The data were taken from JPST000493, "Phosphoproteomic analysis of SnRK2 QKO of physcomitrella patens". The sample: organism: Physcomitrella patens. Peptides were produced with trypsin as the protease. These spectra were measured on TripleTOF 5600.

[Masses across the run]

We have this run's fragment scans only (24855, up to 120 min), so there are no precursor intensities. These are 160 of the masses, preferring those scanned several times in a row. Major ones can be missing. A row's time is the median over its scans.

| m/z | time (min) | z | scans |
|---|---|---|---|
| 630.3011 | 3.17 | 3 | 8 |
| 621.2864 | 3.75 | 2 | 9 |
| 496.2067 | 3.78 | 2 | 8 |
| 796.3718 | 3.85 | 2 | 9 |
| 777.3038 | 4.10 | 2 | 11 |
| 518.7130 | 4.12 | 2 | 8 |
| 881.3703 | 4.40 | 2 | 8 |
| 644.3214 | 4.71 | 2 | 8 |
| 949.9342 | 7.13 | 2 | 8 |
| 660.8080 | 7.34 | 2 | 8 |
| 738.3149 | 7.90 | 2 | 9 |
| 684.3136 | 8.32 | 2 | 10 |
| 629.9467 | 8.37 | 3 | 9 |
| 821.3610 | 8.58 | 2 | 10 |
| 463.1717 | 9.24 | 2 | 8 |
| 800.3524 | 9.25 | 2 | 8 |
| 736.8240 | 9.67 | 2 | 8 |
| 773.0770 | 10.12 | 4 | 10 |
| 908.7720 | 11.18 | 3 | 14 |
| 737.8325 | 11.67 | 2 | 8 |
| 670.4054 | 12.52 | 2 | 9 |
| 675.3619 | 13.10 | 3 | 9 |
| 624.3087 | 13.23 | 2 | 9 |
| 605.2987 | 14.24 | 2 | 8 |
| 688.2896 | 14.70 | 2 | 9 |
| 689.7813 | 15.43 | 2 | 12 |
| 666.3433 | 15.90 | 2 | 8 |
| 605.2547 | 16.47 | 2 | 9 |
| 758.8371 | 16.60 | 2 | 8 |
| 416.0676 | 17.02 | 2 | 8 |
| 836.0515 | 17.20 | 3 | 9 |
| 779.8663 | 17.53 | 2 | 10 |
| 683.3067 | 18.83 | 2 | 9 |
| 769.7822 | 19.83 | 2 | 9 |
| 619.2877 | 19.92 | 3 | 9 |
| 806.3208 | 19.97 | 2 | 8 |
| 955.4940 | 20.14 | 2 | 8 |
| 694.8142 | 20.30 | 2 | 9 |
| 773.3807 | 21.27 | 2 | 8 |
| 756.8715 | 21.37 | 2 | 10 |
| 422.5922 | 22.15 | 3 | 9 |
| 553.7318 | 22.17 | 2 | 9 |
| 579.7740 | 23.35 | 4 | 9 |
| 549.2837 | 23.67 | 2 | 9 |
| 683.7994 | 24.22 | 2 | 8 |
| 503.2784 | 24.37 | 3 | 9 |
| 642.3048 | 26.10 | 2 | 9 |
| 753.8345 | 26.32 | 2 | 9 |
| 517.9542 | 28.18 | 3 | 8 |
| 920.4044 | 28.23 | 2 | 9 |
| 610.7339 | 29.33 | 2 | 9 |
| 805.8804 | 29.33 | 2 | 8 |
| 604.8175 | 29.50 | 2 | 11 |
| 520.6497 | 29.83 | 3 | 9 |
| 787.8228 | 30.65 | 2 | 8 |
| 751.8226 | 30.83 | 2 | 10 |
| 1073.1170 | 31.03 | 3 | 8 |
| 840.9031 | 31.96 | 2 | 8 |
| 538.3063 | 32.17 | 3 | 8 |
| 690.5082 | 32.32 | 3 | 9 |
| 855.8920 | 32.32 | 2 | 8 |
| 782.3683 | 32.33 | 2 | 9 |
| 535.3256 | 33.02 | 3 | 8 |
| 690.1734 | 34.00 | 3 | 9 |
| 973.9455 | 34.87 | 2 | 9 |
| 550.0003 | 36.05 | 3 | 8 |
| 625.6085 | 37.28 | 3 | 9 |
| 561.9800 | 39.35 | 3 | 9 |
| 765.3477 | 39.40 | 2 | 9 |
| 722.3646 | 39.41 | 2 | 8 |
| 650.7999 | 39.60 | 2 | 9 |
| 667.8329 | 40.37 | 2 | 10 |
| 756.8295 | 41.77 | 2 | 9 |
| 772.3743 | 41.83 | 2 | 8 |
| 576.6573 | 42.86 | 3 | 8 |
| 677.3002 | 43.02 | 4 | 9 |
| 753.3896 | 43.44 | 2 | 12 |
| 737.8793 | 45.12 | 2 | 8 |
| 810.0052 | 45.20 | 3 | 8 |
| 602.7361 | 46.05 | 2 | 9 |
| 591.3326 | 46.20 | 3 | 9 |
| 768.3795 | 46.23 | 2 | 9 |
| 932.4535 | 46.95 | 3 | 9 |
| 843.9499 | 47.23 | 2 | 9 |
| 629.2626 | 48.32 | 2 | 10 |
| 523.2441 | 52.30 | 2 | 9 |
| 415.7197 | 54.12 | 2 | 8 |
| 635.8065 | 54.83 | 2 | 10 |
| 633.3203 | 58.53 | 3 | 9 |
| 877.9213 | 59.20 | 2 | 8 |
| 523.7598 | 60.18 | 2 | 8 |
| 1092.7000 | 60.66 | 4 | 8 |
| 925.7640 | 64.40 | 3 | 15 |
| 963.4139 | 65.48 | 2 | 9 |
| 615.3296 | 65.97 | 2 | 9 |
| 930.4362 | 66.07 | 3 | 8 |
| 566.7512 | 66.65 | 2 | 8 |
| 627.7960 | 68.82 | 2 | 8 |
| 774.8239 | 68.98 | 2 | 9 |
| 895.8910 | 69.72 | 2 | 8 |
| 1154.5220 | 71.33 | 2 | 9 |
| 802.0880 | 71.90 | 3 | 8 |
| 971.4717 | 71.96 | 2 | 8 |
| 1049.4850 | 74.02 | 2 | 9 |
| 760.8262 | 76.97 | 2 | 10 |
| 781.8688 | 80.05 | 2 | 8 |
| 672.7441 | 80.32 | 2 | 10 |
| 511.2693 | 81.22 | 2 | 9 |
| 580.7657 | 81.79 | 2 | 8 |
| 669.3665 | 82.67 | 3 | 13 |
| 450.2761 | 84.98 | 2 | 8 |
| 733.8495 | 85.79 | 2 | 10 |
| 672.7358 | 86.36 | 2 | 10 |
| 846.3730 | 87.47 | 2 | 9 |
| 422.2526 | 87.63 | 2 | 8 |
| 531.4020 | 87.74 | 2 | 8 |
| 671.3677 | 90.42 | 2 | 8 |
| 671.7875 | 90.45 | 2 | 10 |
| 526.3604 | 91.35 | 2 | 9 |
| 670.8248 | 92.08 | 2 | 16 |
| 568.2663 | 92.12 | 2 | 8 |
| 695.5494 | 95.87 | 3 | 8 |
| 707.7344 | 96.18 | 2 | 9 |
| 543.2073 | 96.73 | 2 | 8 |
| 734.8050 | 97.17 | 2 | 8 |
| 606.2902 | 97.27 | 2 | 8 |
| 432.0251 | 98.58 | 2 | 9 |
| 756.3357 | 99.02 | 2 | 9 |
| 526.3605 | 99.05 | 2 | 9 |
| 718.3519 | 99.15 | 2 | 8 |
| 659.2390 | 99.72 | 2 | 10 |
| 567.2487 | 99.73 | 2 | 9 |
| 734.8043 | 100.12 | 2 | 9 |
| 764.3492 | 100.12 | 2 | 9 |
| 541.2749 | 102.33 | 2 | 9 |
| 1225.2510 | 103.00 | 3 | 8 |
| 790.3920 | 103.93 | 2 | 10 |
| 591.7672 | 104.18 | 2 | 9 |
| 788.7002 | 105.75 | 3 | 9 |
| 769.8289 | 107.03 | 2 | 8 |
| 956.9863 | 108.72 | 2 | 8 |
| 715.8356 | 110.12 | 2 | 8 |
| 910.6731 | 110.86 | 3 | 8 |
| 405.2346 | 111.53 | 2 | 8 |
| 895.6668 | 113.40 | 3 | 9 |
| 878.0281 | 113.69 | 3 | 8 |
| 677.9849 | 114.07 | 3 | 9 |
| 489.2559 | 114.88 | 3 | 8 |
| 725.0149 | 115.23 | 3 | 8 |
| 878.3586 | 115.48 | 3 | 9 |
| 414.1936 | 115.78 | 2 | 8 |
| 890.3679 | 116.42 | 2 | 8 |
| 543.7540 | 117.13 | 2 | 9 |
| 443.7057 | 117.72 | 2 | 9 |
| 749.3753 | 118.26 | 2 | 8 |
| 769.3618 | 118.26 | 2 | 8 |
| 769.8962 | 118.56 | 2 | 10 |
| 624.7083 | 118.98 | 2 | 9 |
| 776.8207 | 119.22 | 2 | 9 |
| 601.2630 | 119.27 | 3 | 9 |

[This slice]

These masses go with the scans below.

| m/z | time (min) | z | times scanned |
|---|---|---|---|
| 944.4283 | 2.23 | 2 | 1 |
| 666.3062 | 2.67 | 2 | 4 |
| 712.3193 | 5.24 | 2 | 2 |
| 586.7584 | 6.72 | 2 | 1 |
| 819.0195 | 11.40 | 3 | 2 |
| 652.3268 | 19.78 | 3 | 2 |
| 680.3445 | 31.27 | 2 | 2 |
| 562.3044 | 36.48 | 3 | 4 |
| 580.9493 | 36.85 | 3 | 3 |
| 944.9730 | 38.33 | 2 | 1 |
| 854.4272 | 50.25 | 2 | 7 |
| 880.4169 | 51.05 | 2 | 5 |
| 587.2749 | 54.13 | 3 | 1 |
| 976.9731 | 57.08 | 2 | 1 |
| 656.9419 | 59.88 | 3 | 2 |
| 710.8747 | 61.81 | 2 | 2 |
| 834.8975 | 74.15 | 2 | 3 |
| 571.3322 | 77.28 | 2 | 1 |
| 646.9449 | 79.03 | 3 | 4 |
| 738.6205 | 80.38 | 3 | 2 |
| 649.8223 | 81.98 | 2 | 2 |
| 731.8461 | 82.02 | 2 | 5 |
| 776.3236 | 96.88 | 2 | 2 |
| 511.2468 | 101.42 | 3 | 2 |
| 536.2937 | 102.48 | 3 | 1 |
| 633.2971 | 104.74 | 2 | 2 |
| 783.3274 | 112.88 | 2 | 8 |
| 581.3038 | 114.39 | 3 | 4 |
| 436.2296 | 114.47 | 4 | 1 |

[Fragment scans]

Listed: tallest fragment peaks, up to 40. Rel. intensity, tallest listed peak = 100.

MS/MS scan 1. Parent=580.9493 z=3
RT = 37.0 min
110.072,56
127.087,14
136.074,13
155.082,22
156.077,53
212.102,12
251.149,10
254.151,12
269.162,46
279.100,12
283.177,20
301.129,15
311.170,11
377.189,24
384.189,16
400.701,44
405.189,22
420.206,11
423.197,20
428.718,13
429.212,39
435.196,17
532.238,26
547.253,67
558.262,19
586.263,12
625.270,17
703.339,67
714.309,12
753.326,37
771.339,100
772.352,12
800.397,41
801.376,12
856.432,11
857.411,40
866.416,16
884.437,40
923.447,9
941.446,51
Proposed peptide: EGVHYGAGIGPGVYDIH
How sure: firm
Matched peaks: imm(H) (110.072), int GP-CO (127.087), imm(Y) (136.074), int GP (155.082), y1 (156.077), b4++ (212.102), y2-H2O (251.149), int PGV (254.151), y2 (269.162), int YD (279.100), int HY (301.129), int GPGV (311.170), y3 (384.189), y7++ (400.701), b4-H2O (405.189), y8-H2O++ (420.206), b4 (423.197), y8++ (429.212), int PGVYD (532.238), y4 (547.253), b5 (586.263), b6-H2O (625.270), y6 (703.339), b7 (714.309), b8-H2O (753.326), b8 (771.339), y7 (800.397), a9 (856.432), y8 (857.411), b9-H2O (866.416), b9 (884.437), b10-H2O (923.447), b10 (941.446)

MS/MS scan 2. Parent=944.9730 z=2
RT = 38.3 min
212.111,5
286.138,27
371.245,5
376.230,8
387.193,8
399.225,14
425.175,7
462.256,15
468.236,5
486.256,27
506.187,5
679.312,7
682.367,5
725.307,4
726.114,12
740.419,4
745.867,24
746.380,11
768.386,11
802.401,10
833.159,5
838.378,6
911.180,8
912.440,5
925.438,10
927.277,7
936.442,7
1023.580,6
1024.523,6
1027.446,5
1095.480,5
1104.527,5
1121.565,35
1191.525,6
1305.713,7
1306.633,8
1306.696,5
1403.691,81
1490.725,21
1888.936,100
Proposed peptide: DAVISPNAPVSSAAALT(+79.97)PK
How sure: firm
Matched peaks: b3 (286.138), b4 (399.225), y3 (425.175), b5 (486.256), y8-H3PO4 (740.419), y15++ (745.867), b8 (768.386), y16++ (802.401), y9 (925.438), y11-H3PO4 (1023.580), y10 (1024.523), y11-NH3 (1104.527), y11 (1121.565), y14-H3PO4 (1305.713), y13 (1306.633), y14 (1403.691), y15 (1490.725), p (1888.936)

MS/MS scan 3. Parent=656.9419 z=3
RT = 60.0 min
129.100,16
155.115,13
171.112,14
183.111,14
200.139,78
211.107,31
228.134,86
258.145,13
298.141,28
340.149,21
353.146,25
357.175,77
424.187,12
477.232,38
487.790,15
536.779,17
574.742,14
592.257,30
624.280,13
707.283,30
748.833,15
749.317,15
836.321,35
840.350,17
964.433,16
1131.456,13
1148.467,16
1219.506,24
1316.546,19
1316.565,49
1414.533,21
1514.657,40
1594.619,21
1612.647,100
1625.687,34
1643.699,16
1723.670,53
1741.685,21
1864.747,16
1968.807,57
Proposed peptide: NLEPTPAS(+79.97)DKEDDSNEK
How sure: firm
Matched peaks: a2 (200.139), b2-NH3 (211.107), b2 (228.134), y2-H2O (258.145), b3-NH3 (340.149), b3 (357.175), y4 (477.232), y10-H3PO4++ (574.742), y5 (592.257), p-H3PO4+++ (624.280), y6 (707.283), y7 (836.321), y8 (964.433), y10-H3PO4 (1148.467), y11-H3PO4 (1219.506), y12-H3PO4 (1316.565), y12 (1414.533), y14-H3PO4 (1514.657), y14-H2O (1594.619), y14 (1612.647), y15-H3PO4 (1643.699), y15-H2O (1723.670), y15 (1741.685), p (1968.807)

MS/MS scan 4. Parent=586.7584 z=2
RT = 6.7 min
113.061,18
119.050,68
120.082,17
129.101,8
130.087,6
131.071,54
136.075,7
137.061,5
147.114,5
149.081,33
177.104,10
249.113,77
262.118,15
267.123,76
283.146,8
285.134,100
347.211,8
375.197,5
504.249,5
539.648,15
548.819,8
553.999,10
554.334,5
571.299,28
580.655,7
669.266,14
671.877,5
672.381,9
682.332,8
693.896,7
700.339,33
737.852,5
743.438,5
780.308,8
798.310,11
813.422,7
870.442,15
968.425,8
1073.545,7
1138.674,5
Proposed peptide: GFGLEGNGS(+79.97)VR
How sure: good
Matched peaks: imm(F) (120.082), a2 (177.104), b3 (262.118), b4 (375.197), b5 (504.249), y6-H3PO4 (571.299), y6 (669.266), y7-H3PO4 (700.339), y7-H2O (780.308), y7 (798.310), y8-H3PO4 (813.422), y9-H3PO4 (870.442), y9 (968.425)

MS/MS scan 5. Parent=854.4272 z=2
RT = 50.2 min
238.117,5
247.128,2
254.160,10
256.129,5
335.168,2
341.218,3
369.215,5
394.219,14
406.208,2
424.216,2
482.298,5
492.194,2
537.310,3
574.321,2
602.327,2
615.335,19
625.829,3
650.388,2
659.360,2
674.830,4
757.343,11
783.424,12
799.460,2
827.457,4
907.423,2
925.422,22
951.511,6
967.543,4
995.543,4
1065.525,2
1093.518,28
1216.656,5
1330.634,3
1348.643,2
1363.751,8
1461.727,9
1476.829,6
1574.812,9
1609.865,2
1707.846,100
Proposed peptide: RPAS(+79.97)PPAPAPAPSALLD
How sure: firm
Matched peaks: int APS-H2O (238.117), y2 (247.128), b2 (254.160), int APS (256.129), int PSAL (369.215), b4-H3PO4 (394.219), int PAPSA (424.216), int PSALL (482.298), b4 (492.194), y6 (615.335), b14-H3PO4++ (625.829), b7-H3PO4 (659.360), b14++ (674.830), b7 (757.343), y8 (783.424), b9-H3PO4 (827.457), b9-H2O (907.423), b9 (925.422), y10 (951.511), b11-H3PO4 (995.543), a11 (1065.525), b11 (1093.518), y13 (1216.656), b14-H2O (1330.634), b14 (1348.643), b15-H3PO4 (1363.751), b15 (1461.727), b16-H3PO4 (1476.829), b16 (1574.812), p (1707.846)

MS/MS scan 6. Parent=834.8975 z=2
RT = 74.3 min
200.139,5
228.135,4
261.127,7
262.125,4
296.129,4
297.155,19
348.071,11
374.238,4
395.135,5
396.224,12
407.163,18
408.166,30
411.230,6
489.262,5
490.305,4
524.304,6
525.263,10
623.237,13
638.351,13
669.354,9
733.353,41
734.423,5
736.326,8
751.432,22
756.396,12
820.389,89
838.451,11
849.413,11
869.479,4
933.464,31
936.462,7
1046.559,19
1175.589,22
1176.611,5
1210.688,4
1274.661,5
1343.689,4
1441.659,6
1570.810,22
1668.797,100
Proposed peptide: NLS(+79.97)VELLSPM(+15.99)DVQK
How sure: firm
Matched peaks: a2 (200.139), b2 (228.135), b3-H3PO4 (297.155), y3 (374.238), b3 (395.135), b4-H3PO4 (396.224), y4 (489.262), b5-H3PO4 (525.263), b5 (623.237), b6-H3PO4 (638.351), y6-CH4SO (669.354), y6 (733.353), b6 (736.326), b7-H3PO4 (751.432), y7 (820.389), b8-H3PO4 (838.451), b7 (849.413), y8 (933.464), b8 (936.462), y9 (1046.559), y10 (1175.589), y11 (1274.661), y12-H3PO4 (1343.689), y12 (1441.659), p (1668.797)

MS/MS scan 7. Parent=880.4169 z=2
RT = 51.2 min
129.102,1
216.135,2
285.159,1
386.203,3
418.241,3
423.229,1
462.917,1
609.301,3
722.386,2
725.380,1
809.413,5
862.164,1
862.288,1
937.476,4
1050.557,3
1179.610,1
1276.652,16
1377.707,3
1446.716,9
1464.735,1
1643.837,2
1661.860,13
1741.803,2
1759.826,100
Proposed peptide: SKS(+79.97)TPELQSLGETFR
How sure: tentative
Other possibilities: S(+79.97)KSTPELQSLGETFR [tentative]
Matched peaks, taking the likeliest candidate: b2 (216.135), b3-H3PO4 (285.159), b4-H3PO4 (386.203), y3 (423.229), y5 (609.301), y6 (722.386), b7-H3PO4 (725.380), y7 (809.413), y8 (937.476), y9 (1050.557), y10 (1179.610), y11 (1276.652), y12 (1377.707), y13-H3PO4 (1446.716), p (1759.826)

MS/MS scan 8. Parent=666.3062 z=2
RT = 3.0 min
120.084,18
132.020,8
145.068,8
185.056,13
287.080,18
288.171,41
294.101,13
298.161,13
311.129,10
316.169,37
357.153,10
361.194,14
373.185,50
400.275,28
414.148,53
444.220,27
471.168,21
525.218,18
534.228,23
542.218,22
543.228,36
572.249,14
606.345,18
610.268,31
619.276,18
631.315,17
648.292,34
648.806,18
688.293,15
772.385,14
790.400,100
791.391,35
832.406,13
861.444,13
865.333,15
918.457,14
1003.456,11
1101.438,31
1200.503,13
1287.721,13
Proposed peptide: S(+79.97)FVGAPSGFGNVL
How sure: firm
Matched peaks: imm(F) (120.084), a2 (287.080), b3-H3PO4 (316.169), b4-H3PO4 (373.185), b3 (414.148), b5-H3PO4 (444.220), b4 (471.168), y8-H2O (772.385), y8 (790.400), b9-H3PO4 (832.406), y9 (861.444), y10 (918.457), b11-H3PO4 (1003.456), b11 (1101.438), b12 (1200.503)

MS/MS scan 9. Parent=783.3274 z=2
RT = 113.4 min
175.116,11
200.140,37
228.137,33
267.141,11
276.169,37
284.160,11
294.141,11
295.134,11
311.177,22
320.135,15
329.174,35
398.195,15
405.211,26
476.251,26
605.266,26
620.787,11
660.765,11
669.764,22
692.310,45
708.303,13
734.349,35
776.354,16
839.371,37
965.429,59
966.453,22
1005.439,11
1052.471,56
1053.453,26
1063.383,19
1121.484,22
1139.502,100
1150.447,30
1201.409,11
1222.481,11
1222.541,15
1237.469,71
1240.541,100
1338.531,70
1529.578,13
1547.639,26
Proposed peptide: NLTSSGS(+79.97)FSEAETR
How sure: tentative
Other possibilities: NLTSSGSFS(+79.97)EAETR [tentative]
Matched peaks, taking the likeliest candidate: y1 (175.116), a2 (200.140), b2 (228.137), y2 (276.169), b3-H2O (311.177), y3 (405.211), y4 (476.251), y12-H3PO4++ (620.787), y12-H2O++ (660.765), y12++ (669.764), y6 (692.310), p-H3PO4++ (734.349), b8-H3PO4 (776.354), y9-H3PO4 (965.429), y10-H3PO4 (1052.471), y11-H3PO4 (1139.502), y10 (1150.447), y11 (1237.469), y12-H3PO4 (1240.541), y12 (1338.531)

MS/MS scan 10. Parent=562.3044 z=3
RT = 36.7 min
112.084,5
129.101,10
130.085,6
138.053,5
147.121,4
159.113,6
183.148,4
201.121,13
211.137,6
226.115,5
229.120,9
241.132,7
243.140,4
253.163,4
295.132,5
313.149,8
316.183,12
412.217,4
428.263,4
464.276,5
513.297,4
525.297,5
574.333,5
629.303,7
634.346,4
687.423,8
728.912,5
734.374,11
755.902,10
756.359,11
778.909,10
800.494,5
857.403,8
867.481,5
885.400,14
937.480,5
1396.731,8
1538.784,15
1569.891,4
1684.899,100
Proposed peptide: DLAREGNEIIREAAK
How sure: firm
Matched peaks: y1-NH3 (130.085), a2 (201.121), b2 (229.120), b6-NH3++ (313.149), y9-H2O++ (513.297), y5 (574.333), b11++ (634.346), y6 (687.423), b13++ (734.374), b7 (756.359), y7 (800.494), b8 (885.400), b12 (1396.731), b14 (1538.784), y14 (1569.891), p (1684.899)

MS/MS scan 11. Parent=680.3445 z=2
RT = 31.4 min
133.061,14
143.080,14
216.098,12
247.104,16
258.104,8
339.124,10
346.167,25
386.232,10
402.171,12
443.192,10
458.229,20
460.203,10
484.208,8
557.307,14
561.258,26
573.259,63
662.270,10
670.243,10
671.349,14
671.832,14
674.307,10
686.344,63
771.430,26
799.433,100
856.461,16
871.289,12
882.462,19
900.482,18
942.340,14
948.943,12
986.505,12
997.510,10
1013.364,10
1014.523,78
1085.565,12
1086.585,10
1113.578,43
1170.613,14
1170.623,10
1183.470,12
Proposed peptide: RSVDDLITNVGGGG
How sure: firm
Matched peaks: y2 (133.061), int TN (216.098), y4 (247.104), y5 (346.167), y6-NH3 (443.192), b4 (458.229), b10++ (557.307), y7 (561.258), b5 (573.259), p-H2O++ (671.349), p-NH3++ (671.832), b6 (686.344), b7 (799.433), b8-H2O (882.462), b8 (900.482), b9-NH3 (997.510), b9 (1014.523), b10 (1113.578), b11 (1170.613)

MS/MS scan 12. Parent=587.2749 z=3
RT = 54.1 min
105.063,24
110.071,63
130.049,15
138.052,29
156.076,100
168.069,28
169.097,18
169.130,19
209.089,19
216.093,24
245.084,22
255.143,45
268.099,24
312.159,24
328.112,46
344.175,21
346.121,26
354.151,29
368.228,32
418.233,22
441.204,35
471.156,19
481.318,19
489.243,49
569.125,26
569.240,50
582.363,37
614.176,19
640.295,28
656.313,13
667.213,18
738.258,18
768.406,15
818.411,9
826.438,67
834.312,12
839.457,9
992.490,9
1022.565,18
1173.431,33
Proposed peptide: SQS(+79.97)FHAPVDETLIVH
How sure: fair
Other possibilities: S(+79.97)QSFHAPVDETLIVH [speculative]
Matched peaks, taking the likeliest candidate: imm(H) (110.071), y1 (156.076), int AP (169.097), y2 (255.143), int DET-H2O (328.112), int DET (346.121), y3 (368.228), y4 (481.318), b5-H3PO4 (569.240), y5 (582.363), b6-H3PO4 (640.295), b5 (667.213), b6 (738.258), y7 (826.438), y9 (1022.565)

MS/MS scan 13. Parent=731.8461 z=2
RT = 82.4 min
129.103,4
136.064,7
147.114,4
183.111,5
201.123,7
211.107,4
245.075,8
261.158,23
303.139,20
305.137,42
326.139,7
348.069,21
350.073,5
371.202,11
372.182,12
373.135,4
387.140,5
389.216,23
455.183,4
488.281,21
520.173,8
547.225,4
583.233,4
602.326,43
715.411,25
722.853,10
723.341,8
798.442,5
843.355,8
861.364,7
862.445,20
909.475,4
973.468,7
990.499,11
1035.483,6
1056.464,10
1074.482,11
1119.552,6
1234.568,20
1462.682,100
Proposed peptide: EVDEQM(+15.99)INVQNK
How sure: tentative
Other possibilities: EVDEQM(+15.99)LNVQNK [tentative]
Matched peaks, taking the likeliest candidate: y1-H2O (129.103), y1 (147.114), a2 (201.123), b2-H2O (211.107), int DE (245.075), y2 (261.158), b3-H2O (326.139), y3-H2O (371.202), y3-NH3 (372.182), int DEQ (373.135), y3 (389.216), b4-H2O (455.183), y4 (488.281), int DEQM(+15.99) (520.173), b5-H2O (583.233), y5 (602.326), y6 (715.411), p-H2O++ (722.853), p-NH3++ (723.341), b7-H2O (843.355), b7 (861.364), y7 (862.445), y8-NH3 (973.468), y8 (990.499), b9-H2O (1056.464), b9 (1074.482), y9 (1119.552), y10 (1234.568), p (1462.682)

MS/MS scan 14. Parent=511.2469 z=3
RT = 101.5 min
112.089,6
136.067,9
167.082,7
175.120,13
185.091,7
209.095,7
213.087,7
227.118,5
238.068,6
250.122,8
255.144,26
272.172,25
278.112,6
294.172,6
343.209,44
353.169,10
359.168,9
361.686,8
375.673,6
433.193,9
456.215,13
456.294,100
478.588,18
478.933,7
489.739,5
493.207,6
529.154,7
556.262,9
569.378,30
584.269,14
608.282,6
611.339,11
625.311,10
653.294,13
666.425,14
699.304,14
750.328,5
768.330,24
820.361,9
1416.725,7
Proposed peptide: DPSRDQS(+79.97)PLLAPR
How sure: firm
Matched peaks: y1 (175.120), a2 (185.091), b2 (213.087), y2-NH3 (255.144), y2 (272.172), y3 (343.209), int SRD (359.168), b8-H3PO4++ (433.193), b4 (456.215), y4 (456.294), p-H3PO4+++ (478.588), b9-H3PO4++ (489.739), y5 (569.378), y11-H3PO4++ (611.339), y6 (666.425), b6 (699.304), b7-H3PO4 (768.330), y12 (1416.725)

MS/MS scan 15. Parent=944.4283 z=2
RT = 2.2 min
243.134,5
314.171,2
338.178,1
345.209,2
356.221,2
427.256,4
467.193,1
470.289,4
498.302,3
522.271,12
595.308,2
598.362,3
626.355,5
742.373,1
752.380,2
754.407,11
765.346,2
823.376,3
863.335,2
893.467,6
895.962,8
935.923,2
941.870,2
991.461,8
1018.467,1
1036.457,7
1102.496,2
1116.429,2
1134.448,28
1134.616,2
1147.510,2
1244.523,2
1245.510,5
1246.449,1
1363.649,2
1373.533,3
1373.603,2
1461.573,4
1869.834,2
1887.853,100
Proposed peptide: LELAAQQPSSSSS(+79.97)PSYR
How sure: fair
Other possibilities: LELAAQQPSSS(+79.97)SSPSYR [speculative]; LELAAQQPSSSS(+79.97)SPSYR [speculative]
Matched peaks, taking the likeliest candidate: b2 (243.134), int ELA (314.171), y2 (338.178), b3 (356.221), b4 (427.256), b5 (498.302), y4 (522.271), a6 (598.362), b6 (626.355), b7 (754.407), y7-H3PO4 (765.346), y15++ (823.376), y7 (863.335), p-NH3++ (935.923), y10-H3PO4 (1036.457), y10-H2O (1116.429), y10 (1134.448), y13-H3PO4 (1363.649), y12-NH3 (1373.533), y13 (1461.573), p (1887.853)

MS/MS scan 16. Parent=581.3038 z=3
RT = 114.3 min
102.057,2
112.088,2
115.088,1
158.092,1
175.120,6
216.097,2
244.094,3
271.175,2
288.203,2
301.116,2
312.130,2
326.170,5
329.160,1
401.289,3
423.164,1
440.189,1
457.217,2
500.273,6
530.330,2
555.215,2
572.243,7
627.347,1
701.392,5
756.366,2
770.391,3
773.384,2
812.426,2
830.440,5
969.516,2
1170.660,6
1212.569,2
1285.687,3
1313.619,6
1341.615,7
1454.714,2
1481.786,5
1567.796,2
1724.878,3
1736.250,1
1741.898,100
Proposed peptide: NEGRDLAREGNEIIR
How sure: firm
Matched peaks: imm(E) (102.057), imm(R-NH3) (112.088), y1-NH3 (158.092), y1 (175.120), a2 (216.097), b2 (244.094), y2-NH3 (271.175), y2 (288.203), b3 (301.116), int GRD (329.160), y3 (401.289), b4-NH3 (440.189), b4 (457.217), y13+++ (500.273), y4 (530.330), b5-NH3 (555.215), b5 (572.243), y5-NH3 (627.347), y6 (701.392), b7 (756.366), y7-H2O (812.426), y7 (830.440), y8-NH3 (969.516), y10 (1170.660), b11 (1212.569), y11 (1285.687), a12 (1313.619), b12 (1341.615), b13 (1454.714), y13-NH3 (1481.786), b14 (1567.796), p (1741.898)

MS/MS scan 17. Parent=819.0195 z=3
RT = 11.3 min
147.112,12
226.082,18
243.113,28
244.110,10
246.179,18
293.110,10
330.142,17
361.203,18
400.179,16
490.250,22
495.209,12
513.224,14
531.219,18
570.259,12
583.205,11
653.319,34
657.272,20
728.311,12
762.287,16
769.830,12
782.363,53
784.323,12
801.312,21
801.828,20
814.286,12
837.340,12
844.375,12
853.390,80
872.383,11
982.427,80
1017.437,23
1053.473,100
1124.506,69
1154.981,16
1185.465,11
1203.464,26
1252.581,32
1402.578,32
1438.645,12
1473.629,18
Proposed peptide: NQSGGSSGSGPTGEQAAEAEYEDVK
How sure: firm
Matched peaks: y1 (147.112), b2-NH3 (226.082), b2 (243.113), y2 (246.179), int EY (293.110), b3 (330.142), y3 (361.203), int EQAA (400.179), y4 (490.250), b6 (531.219), y5 (653.319), b9 (762.287), y6 (782.363), b10-H2O (801.312), y7 (853.390), y8 (982.427), b12 (1017.437), y9 (1053.473), y10 (1124.506), b14-H2O (1185.465), b14 (1203.464), y11 (1252.581), b16 (1402.578), y13 (1438.645), b17 (1473.629)

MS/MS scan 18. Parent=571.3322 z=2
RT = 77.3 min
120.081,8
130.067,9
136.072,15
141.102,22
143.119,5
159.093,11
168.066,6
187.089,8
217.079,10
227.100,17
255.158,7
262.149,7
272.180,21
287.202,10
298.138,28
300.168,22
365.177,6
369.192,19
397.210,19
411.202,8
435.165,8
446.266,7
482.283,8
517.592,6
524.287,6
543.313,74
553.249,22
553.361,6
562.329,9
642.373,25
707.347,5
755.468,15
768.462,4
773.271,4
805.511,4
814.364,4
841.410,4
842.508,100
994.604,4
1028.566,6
Proposed peptide: LWSLVPEAVK
How sure: firm
Matched peaks: imm(W) (159.093), a2 (272.180), int PEA (298.138), b2 (300.168), b3-H2O (369.192), int VPEA (397.210), y4 (446.266), b4-H2O (482.283), y5 (543.313), p-H2O++ (562.329), y6 (642.373), y7 (755.468), y8 (842.508), y9 (1028.566)

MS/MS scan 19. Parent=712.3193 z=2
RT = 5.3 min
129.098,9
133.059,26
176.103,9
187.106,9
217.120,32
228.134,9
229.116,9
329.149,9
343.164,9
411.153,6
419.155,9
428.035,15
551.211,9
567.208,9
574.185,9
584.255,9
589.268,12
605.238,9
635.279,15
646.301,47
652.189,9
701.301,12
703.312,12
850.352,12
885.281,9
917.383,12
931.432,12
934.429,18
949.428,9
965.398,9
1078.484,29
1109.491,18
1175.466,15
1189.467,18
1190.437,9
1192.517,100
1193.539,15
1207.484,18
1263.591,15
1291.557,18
Proposed peptide: GGLDFTKDDENVN
How sure: firm
Matched peaks: y1 (133.059), b3 (228.134), y3-NH3 (329.149), b4 (343.164), b12++ (646.301), p-H2O++ (703.312), y8-NH3 (917.383), b9-H2O (931.432), y8 (934.429), b9 (949.428), b10 (1078.484), b11-NH3 (1175.466), b11 (1192.517), a12 (1263.591), b12 (1291.557)

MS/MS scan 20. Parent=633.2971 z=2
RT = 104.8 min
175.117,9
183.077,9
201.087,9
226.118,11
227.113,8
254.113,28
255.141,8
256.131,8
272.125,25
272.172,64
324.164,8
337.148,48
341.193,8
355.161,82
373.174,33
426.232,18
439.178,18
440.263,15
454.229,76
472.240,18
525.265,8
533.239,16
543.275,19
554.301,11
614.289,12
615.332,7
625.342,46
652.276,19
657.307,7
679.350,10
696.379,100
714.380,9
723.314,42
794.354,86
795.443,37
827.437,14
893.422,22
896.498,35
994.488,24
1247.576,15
Proposed peptide: (+42.01)-GTATVAANVS(+79.97)PR
How sure: firm
Matched peaks: y1 (175.117), b2-H2O (183.077), b2 (201.087), b3-H2O (254.113), y2-NH3 (255.141), b3 (272.125), y2 (272.172), y3-H3PO4 (341.193), b4-H2O (355.161), b4 (373.174), y3 (439.178), y4-H3PO4 (440.263), b5-H2O (454.229), b5 (472.240), b6-H2O (525.265), b6 (543.275), y5-H3PO4 (554.301), y6-H3PO4 (625.342), y5 (652.276), y7-H3PO4 (696.379), y6 (723.314), y7 (794.354), y8-H3PO4 (795.443), b9 (827.437), y8 (893.422), y9-H3PO4 (896.498), y9 (994.488)

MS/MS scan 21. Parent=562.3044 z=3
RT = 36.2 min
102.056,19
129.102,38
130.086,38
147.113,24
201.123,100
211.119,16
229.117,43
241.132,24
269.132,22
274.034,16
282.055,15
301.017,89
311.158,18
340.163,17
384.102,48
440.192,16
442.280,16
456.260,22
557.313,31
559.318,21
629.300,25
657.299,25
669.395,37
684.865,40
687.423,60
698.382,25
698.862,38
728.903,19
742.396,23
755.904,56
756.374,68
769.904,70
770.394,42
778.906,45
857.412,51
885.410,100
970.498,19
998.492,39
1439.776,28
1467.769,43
Same precursor as scan 10. Recurring here: that scan's b2, b7, b8 and y6.
Proposed peptide: DLAREGNEIIREAAK
How sure: firm
Matched peaks: imm(E) (102.056), y1-H2O (129.102), y1-NH3 (130.086), y1 (147.113), a2 (201.123), b2 (229.117), b4 (456.260), y5-NH3 (557.313), y6-H2O (669.395), y12-NH3++ (684.865), y6 (687.423), b12++ (698.862), y13++ (728.903), b7 (756.374), b14++ (769.904), a8 (857.412), b8 (885.410), a9 (970.498), b9 (998.492), y13-NH3 (1439.776), b13 (1467.769)

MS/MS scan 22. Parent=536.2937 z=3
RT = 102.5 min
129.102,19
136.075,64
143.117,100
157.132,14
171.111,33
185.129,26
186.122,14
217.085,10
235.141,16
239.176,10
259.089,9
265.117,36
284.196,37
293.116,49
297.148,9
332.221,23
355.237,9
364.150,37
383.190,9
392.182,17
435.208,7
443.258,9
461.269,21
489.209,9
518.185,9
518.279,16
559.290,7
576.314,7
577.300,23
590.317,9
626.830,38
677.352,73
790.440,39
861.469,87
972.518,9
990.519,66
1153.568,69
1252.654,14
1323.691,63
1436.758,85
Proposed peptide: GILAVYEALSEEGKK
How sure: firm
Matched peaks: y1-H2O (129.102), imm(Y) (136.075), a2 (143.117), b2 (171.111), int LA (185.129), int SE (217.085), b3 (284.196), int YE (293.116), b4 (355.237), int YEA (364.150), int VYE (392.182), y4-H2O (443.258), y4 (461.269), y10++ (577.300), y5 (590.317), y11++ (626.830), y6 (677.352), y7 (790.440), y8 (861.469), y9-H2O (972.518), y9 (990.519), y10 (1153.568), y11 (1252.654), y12 (1323.691), y13 (1436.758)

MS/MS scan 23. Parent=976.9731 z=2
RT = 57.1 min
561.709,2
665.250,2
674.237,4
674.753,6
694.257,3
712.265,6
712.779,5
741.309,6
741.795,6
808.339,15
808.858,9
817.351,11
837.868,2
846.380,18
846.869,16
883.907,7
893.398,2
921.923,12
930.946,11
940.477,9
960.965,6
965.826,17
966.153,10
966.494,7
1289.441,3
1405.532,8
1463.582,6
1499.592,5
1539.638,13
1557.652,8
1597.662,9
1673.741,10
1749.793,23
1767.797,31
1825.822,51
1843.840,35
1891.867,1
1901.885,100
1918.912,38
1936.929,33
Proposed peptide: no confident match

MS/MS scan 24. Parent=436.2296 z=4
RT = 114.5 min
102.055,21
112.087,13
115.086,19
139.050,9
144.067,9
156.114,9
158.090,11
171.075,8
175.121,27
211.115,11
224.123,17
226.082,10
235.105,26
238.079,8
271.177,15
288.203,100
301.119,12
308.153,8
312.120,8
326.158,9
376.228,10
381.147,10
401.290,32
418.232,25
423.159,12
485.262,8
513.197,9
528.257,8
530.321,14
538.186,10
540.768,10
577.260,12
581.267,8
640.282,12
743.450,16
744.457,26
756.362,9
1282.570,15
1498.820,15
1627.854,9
Same neutral mass as scan 16, in a different charge state and at about the same time. The peaks in common include scan 16's b3, b7, y1, y2, y3 and y4.
Proposed peptide: NEGRDLAREGNEIIR
How sure: firm
Matched peaks: imm(E) (102.055), imm(R-NH3) (112.087), y1-NH3 (158.090), y1 (175.121), b2-H2O (226.082), y2-NH3 (271.177), y2 (288.203), b3 (301.119), y3 (401.290), y8-NH3++ (485.262), y4 (530.321), b10-H2O++ (540.768), b7 (756.362), y13 (1498.820), y14 (1627.854)

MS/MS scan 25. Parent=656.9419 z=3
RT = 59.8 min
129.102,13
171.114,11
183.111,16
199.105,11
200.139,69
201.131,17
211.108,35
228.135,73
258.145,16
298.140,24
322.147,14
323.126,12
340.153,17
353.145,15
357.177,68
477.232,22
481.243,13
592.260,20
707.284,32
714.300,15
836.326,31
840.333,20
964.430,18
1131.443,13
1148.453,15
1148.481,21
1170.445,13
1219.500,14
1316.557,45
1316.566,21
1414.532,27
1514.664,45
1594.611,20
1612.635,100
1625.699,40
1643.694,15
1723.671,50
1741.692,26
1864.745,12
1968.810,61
The same precursor as scan 3 and at about the same time. Recurring here: that scan's y4, y5, y6, y7, y8, y12, y14 and y15.
Proposed peptide: NLEPTPAS(+79.97)DKEDDSNEK
How sure: good
Matched peaks: y1-H2O (129.102), a2 (200.139), b2-NH3 (211.108), b2 (228.135), y2-H2O (258.145), b3-NH3 (340.153), b3 (357.177), y4 (477.232), y5 (592.260), y6 (707.284), y7 (836.326), y8 (964.430), y10-H3PO4 (1148.481), y11-H3PO4 (1219.500), y12-H3PO4 (1316.557), y12 (1414.532), y14-H3PO4 (1514.664), y14-H2O (1594.611), y14 (1612.635), y15-H3PO4 (1643.694), y15-H2O (1723.671), y15 (1741.692), p (1968.810)

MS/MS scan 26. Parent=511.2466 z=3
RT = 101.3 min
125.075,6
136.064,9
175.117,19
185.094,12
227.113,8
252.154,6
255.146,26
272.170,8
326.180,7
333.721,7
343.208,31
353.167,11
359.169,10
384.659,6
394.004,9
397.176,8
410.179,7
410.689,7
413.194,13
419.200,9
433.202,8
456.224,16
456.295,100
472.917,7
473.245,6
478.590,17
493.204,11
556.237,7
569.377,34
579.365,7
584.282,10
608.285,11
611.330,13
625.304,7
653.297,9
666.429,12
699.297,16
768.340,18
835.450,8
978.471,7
The same precursor as scan 14 and at about the same time. Recurring here: scan 14's b4, b6, y1, y2, y3, y4, y5 and y6.
Proposed peptide: DPSRDQS(+79.97)PLLAPR
How sure: firm
Matched peaks: y1 (175.117), a2 (185.094), y2-NH3 (255.146), y2 (272.170), y3-NH3 (326.180), y6++ (333.721), y3 (343.208), int SRD (359.169), b8-H3PO4++ (433.202), b4 (456.224), y4 (456.295), p-H3PO4+++ (478.590), y5 (569.377), int PSRDQ (584.282), y11-H3PO4++ (611.330), y6 (666.429), b6 (699.297), b7-H3PO4 (768.340), b9-H3PO4 (978.471)

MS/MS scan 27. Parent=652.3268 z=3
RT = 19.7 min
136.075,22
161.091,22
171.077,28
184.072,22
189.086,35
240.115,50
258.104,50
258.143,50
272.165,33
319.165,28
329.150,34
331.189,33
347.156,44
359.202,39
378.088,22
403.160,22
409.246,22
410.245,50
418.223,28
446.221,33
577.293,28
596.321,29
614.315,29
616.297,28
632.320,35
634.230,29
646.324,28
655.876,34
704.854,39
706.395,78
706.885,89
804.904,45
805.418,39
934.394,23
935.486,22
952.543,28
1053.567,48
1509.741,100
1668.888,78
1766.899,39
Proposed peptide: TSSAVTSVTASLRPAS(+79.97)PSR
How sure: tentative
Other possibilities: TSSAVTS(+79.97)VTASLRPASPSR [speculative]; TSSAVTSVTAS(+79.97)LRPASPSR [speculative]
Matched peaks, taking the likeliest candidate: a2 (161.091), b2-H2O (171.077), b2 (189.086), b3-H2O (258.104), int SAV (258.143), b4-H2O (329.150), b4 (347.156), y3 (359.202), b5 (446.221), y6-H3PO4 (596.321), b7-H2O (616.297), p-H2O+++ (646.324), y13++ (704.854), b15-NH3++ (706.885), y15++ (804.904), y9-H3PO4 (952.543), y14 (1509.741), y17-H3PO4 (1668.888), y17 (1766.899)

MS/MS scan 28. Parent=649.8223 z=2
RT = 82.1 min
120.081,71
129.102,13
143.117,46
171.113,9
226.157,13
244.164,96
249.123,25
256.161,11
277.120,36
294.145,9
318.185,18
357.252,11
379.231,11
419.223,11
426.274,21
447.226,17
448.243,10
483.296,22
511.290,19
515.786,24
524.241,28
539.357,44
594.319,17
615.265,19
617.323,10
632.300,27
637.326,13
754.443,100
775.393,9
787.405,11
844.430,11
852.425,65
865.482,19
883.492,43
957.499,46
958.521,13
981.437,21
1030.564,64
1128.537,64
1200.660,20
Proposed peptide: GIFESQLS(+79.97)IPK
How sure: firm
Matched peaks: imm(F) (120.081), y1-H2O (129.102), a2 (143.117), b2 (171.113), y2-H2O (226.157), y2 (244.164), int FE-CO (249.123), int FE (277.120), b3 (318.185), y3 (357.252), y4-H3PO4 (426.274), b4 (447.226), y9-H3PO4++ (515.786), y4 (524.241), y5-H3PO4 (539.357), y5 (637.326), y7-H3PO4 (754.443), b7 (775.393), b8-H3PO4 (844.430), y7 (852.425), y8-H3PO4 (883.492), b9-H3PO4 (957.499), y9-H3PO4 (1030.564), y9 (1128.537)

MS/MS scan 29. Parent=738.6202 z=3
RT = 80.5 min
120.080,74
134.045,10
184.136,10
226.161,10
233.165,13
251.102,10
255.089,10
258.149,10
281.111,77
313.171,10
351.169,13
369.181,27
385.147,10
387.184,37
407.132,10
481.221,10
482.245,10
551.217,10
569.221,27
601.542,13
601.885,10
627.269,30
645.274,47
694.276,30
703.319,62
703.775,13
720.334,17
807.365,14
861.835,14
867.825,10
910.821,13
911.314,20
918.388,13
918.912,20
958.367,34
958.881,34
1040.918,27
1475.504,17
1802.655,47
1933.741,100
Proposed peptide: KEEPKEES(+79.97)DDDM(+15.99)GFSLFD
How sure: fair
Other possibilities: KEEPKEESDDDM(+15.99)GFS(+79.97)LFD [speculative]
Matched peaks, taking the likeliest candidate: imm(F) (120.080), y1 (134.045), b2 (258.149), y2 (281.111), b3-H2O (369.181), b3 (387.184), y4 (481.221), b15-H3PO4++ (861.835), b15++ (910.821), b16-H3PO4++ (918.388), b16-H2O++ (958.367), b17++ (1040.918), b15-H2O (1802.655), b16 (1933.741)

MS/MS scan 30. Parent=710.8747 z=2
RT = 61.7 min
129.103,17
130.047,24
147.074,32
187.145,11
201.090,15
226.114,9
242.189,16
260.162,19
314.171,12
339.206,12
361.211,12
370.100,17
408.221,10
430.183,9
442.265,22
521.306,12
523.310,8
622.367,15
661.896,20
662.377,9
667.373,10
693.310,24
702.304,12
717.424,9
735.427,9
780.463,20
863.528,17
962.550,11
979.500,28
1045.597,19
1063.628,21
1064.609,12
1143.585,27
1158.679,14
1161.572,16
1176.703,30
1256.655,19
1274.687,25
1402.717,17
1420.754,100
Proposed peptide: AELKPQLS(+79.97)LTIQ
How sure: firm
Matched peaks: y1 (147.074), b2 (201.090), int LK (242.189), y2 (260.162), b3 (314.171), int PQL (339.206), y3 (361.211), b4 (442.265), b5-H2O (521.306), p-H3PO4++ (661.896), b6 (667.373), b7 (780.463), b9-H3PO4 (962.550), y8 (979.500), b10-H3PO4 (1063.628), b10-H2O (1143.585), b10 (1161.572), b11-H3PO4 (1176.703), b11-H2O (1256.655), b11 (1274.687), p (1420.754)

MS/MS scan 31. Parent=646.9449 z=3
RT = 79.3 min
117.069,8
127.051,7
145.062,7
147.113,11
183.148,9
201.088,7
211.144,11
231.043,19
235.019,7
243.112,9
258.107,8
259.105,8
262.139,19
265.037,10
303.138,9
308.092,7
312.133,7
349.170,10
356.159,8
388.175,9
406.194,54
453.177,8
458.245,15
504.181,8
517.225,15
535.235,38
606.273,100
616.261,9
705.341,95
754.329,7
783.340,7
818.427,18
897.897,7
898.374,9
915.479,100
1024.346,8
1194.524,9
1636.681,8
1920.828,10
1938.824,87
Proposed peptide: GSGTANQC(+305.07)PIVAEGSDK
How sure: good
Matched peaks: b2-H2O (127.051), b2 (145.062), y1 (147.113), int PI-CO (183.148), int AE (201.088), int PI (211.144), int AEG (258.107), y2 (262.139), y3 (349.170), b5-H2O (356.159), y4 (406.194), y9++ (458.245), y5-H2O (517.225), y5 (535.235), y6 (606.273), b7 (616.261), y7 (705.341), y12++ (783.340), y8 (818.427), y15++ (897.897), y9 (915.479), b8 (1024.346), y13 (1636.681), p (1938.824)

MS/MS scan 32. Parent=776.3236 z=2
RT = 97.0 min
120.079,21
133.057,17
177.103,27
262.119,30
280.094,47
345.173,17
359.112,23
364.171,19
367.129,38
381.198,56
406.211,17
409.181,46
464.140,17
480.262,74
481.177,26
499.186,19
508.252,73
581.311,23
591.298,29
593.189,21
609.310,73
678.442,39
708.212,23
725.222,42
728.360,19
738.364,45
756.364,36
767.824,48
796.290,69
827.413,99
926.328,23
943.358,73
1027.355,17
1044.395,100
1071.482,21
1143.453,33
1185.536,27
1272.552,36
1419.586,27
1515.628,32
Proposed peptide: GFGFVTFADENSM(+15.99)N
How sure: firm
Matched peaks: imm(F) (120.079), a2 (177.103), b3 (262.119), y2 (280.094), y3 (367.129), b4 (409.181), y4-NH3 (464.140), a5 (480.262), y4 (481.177), b5 (508.252), a6 (581.311), b6-H2O (591.298), y5-NH3 (593.189), b6 (609.310), y6-NH3 (708.212), b7-H2O (738.364), b7 (756.364), p-NH3++ (767.824), y7 (796.290), b8 (827.413), y8-NH3 (926.328), y8 (943.358), y9-NH3 (1027.355), y9 (1044.395), b10 (1071.482), y10 (1143.453), b11 (1185.536), b12 (1272.552), b13 (1419.586)

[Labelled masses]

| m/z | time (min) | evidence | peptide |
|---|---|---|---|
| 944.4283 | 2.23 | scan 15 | LELAAQQPSSSSS(+79.97)PSYR (site uncertain) |
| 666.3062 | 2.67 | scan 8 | S(+79.97)FVGAPSGFGNVL |
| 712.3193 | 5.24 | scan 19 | GGLDFTKDDENVN |
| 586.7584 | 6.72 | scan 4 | GFGLEGNGS(+79.97)VR |
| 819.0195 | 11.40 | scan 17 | NQSGGSSGSGPTGEQAAEAEYEDVK |
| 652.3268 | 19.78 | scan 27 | TSSAVTSVTASLRPAS(+79.97)PSR (site uncertain) |
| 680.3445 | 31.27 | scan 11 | RSVDDLITNVGGGG |
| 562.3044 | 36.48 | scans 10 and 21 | DLAREGNEIIREAAK |
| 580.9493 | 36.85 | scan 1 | EGVHYGAGIGPGVYDIH |
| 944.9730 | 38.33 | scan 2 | DAVISPNAPVSSAAALT(+79.97)PK |
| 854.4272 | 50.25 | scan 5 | RPAS(+79.97)PPAPAPAPSALLD |
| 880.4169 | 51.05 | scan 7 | SKS(+79.97)TPELQSLGETFR (site uncertain) |
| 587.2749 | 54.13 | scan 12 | SQS(+79.97)FHAPVDETLIVH (site uncertain) |
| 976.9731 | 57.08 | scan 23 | unknown |
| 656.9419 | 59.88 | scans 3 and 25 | NLEPTPAS(+79.97)DKEDDSNEK |
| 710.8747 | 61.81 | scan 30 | AELKPQLS(+79.97)LTIQ |
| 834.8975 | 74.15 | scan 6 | NLS(+79.97)VELLSPM(+15.99)DVQK |
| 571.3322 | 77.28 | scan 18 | LWSLVPEAVK |
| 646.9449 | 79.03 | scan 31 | GSGTANQC(+305.07)PIVAEGSDK |
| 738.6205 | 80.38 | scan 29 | KEEPKEES(+79.97)DDDM(+15.99)GFSLFD (site uncertain) |
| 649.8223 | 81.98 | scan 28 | GIFESQLS(+79.97)IPK |
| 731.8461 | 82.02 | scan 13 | EVDEQM(+15.99)INVQNK (I or L uncertain) |
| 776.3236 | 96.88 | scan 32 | GFGFVTFADENSM(+15.99)N |
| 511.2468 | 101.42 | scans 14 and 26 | DPSRDQS(+79.97)PLLAPR |
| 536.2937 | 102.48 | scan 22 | GILAVYEALSEEGKK |
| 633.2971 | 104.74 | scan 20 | (+42.01)-GTATVAANVS(+79.97)PR |
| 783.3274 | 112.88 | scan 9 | NLTSSGS(+79.97)FSEAETR (site uncertain) |
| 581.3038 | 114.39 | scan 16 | NEGRDLAREGNEIIR |
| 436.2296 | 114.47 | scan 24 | NEGRDLAREGNEIIR |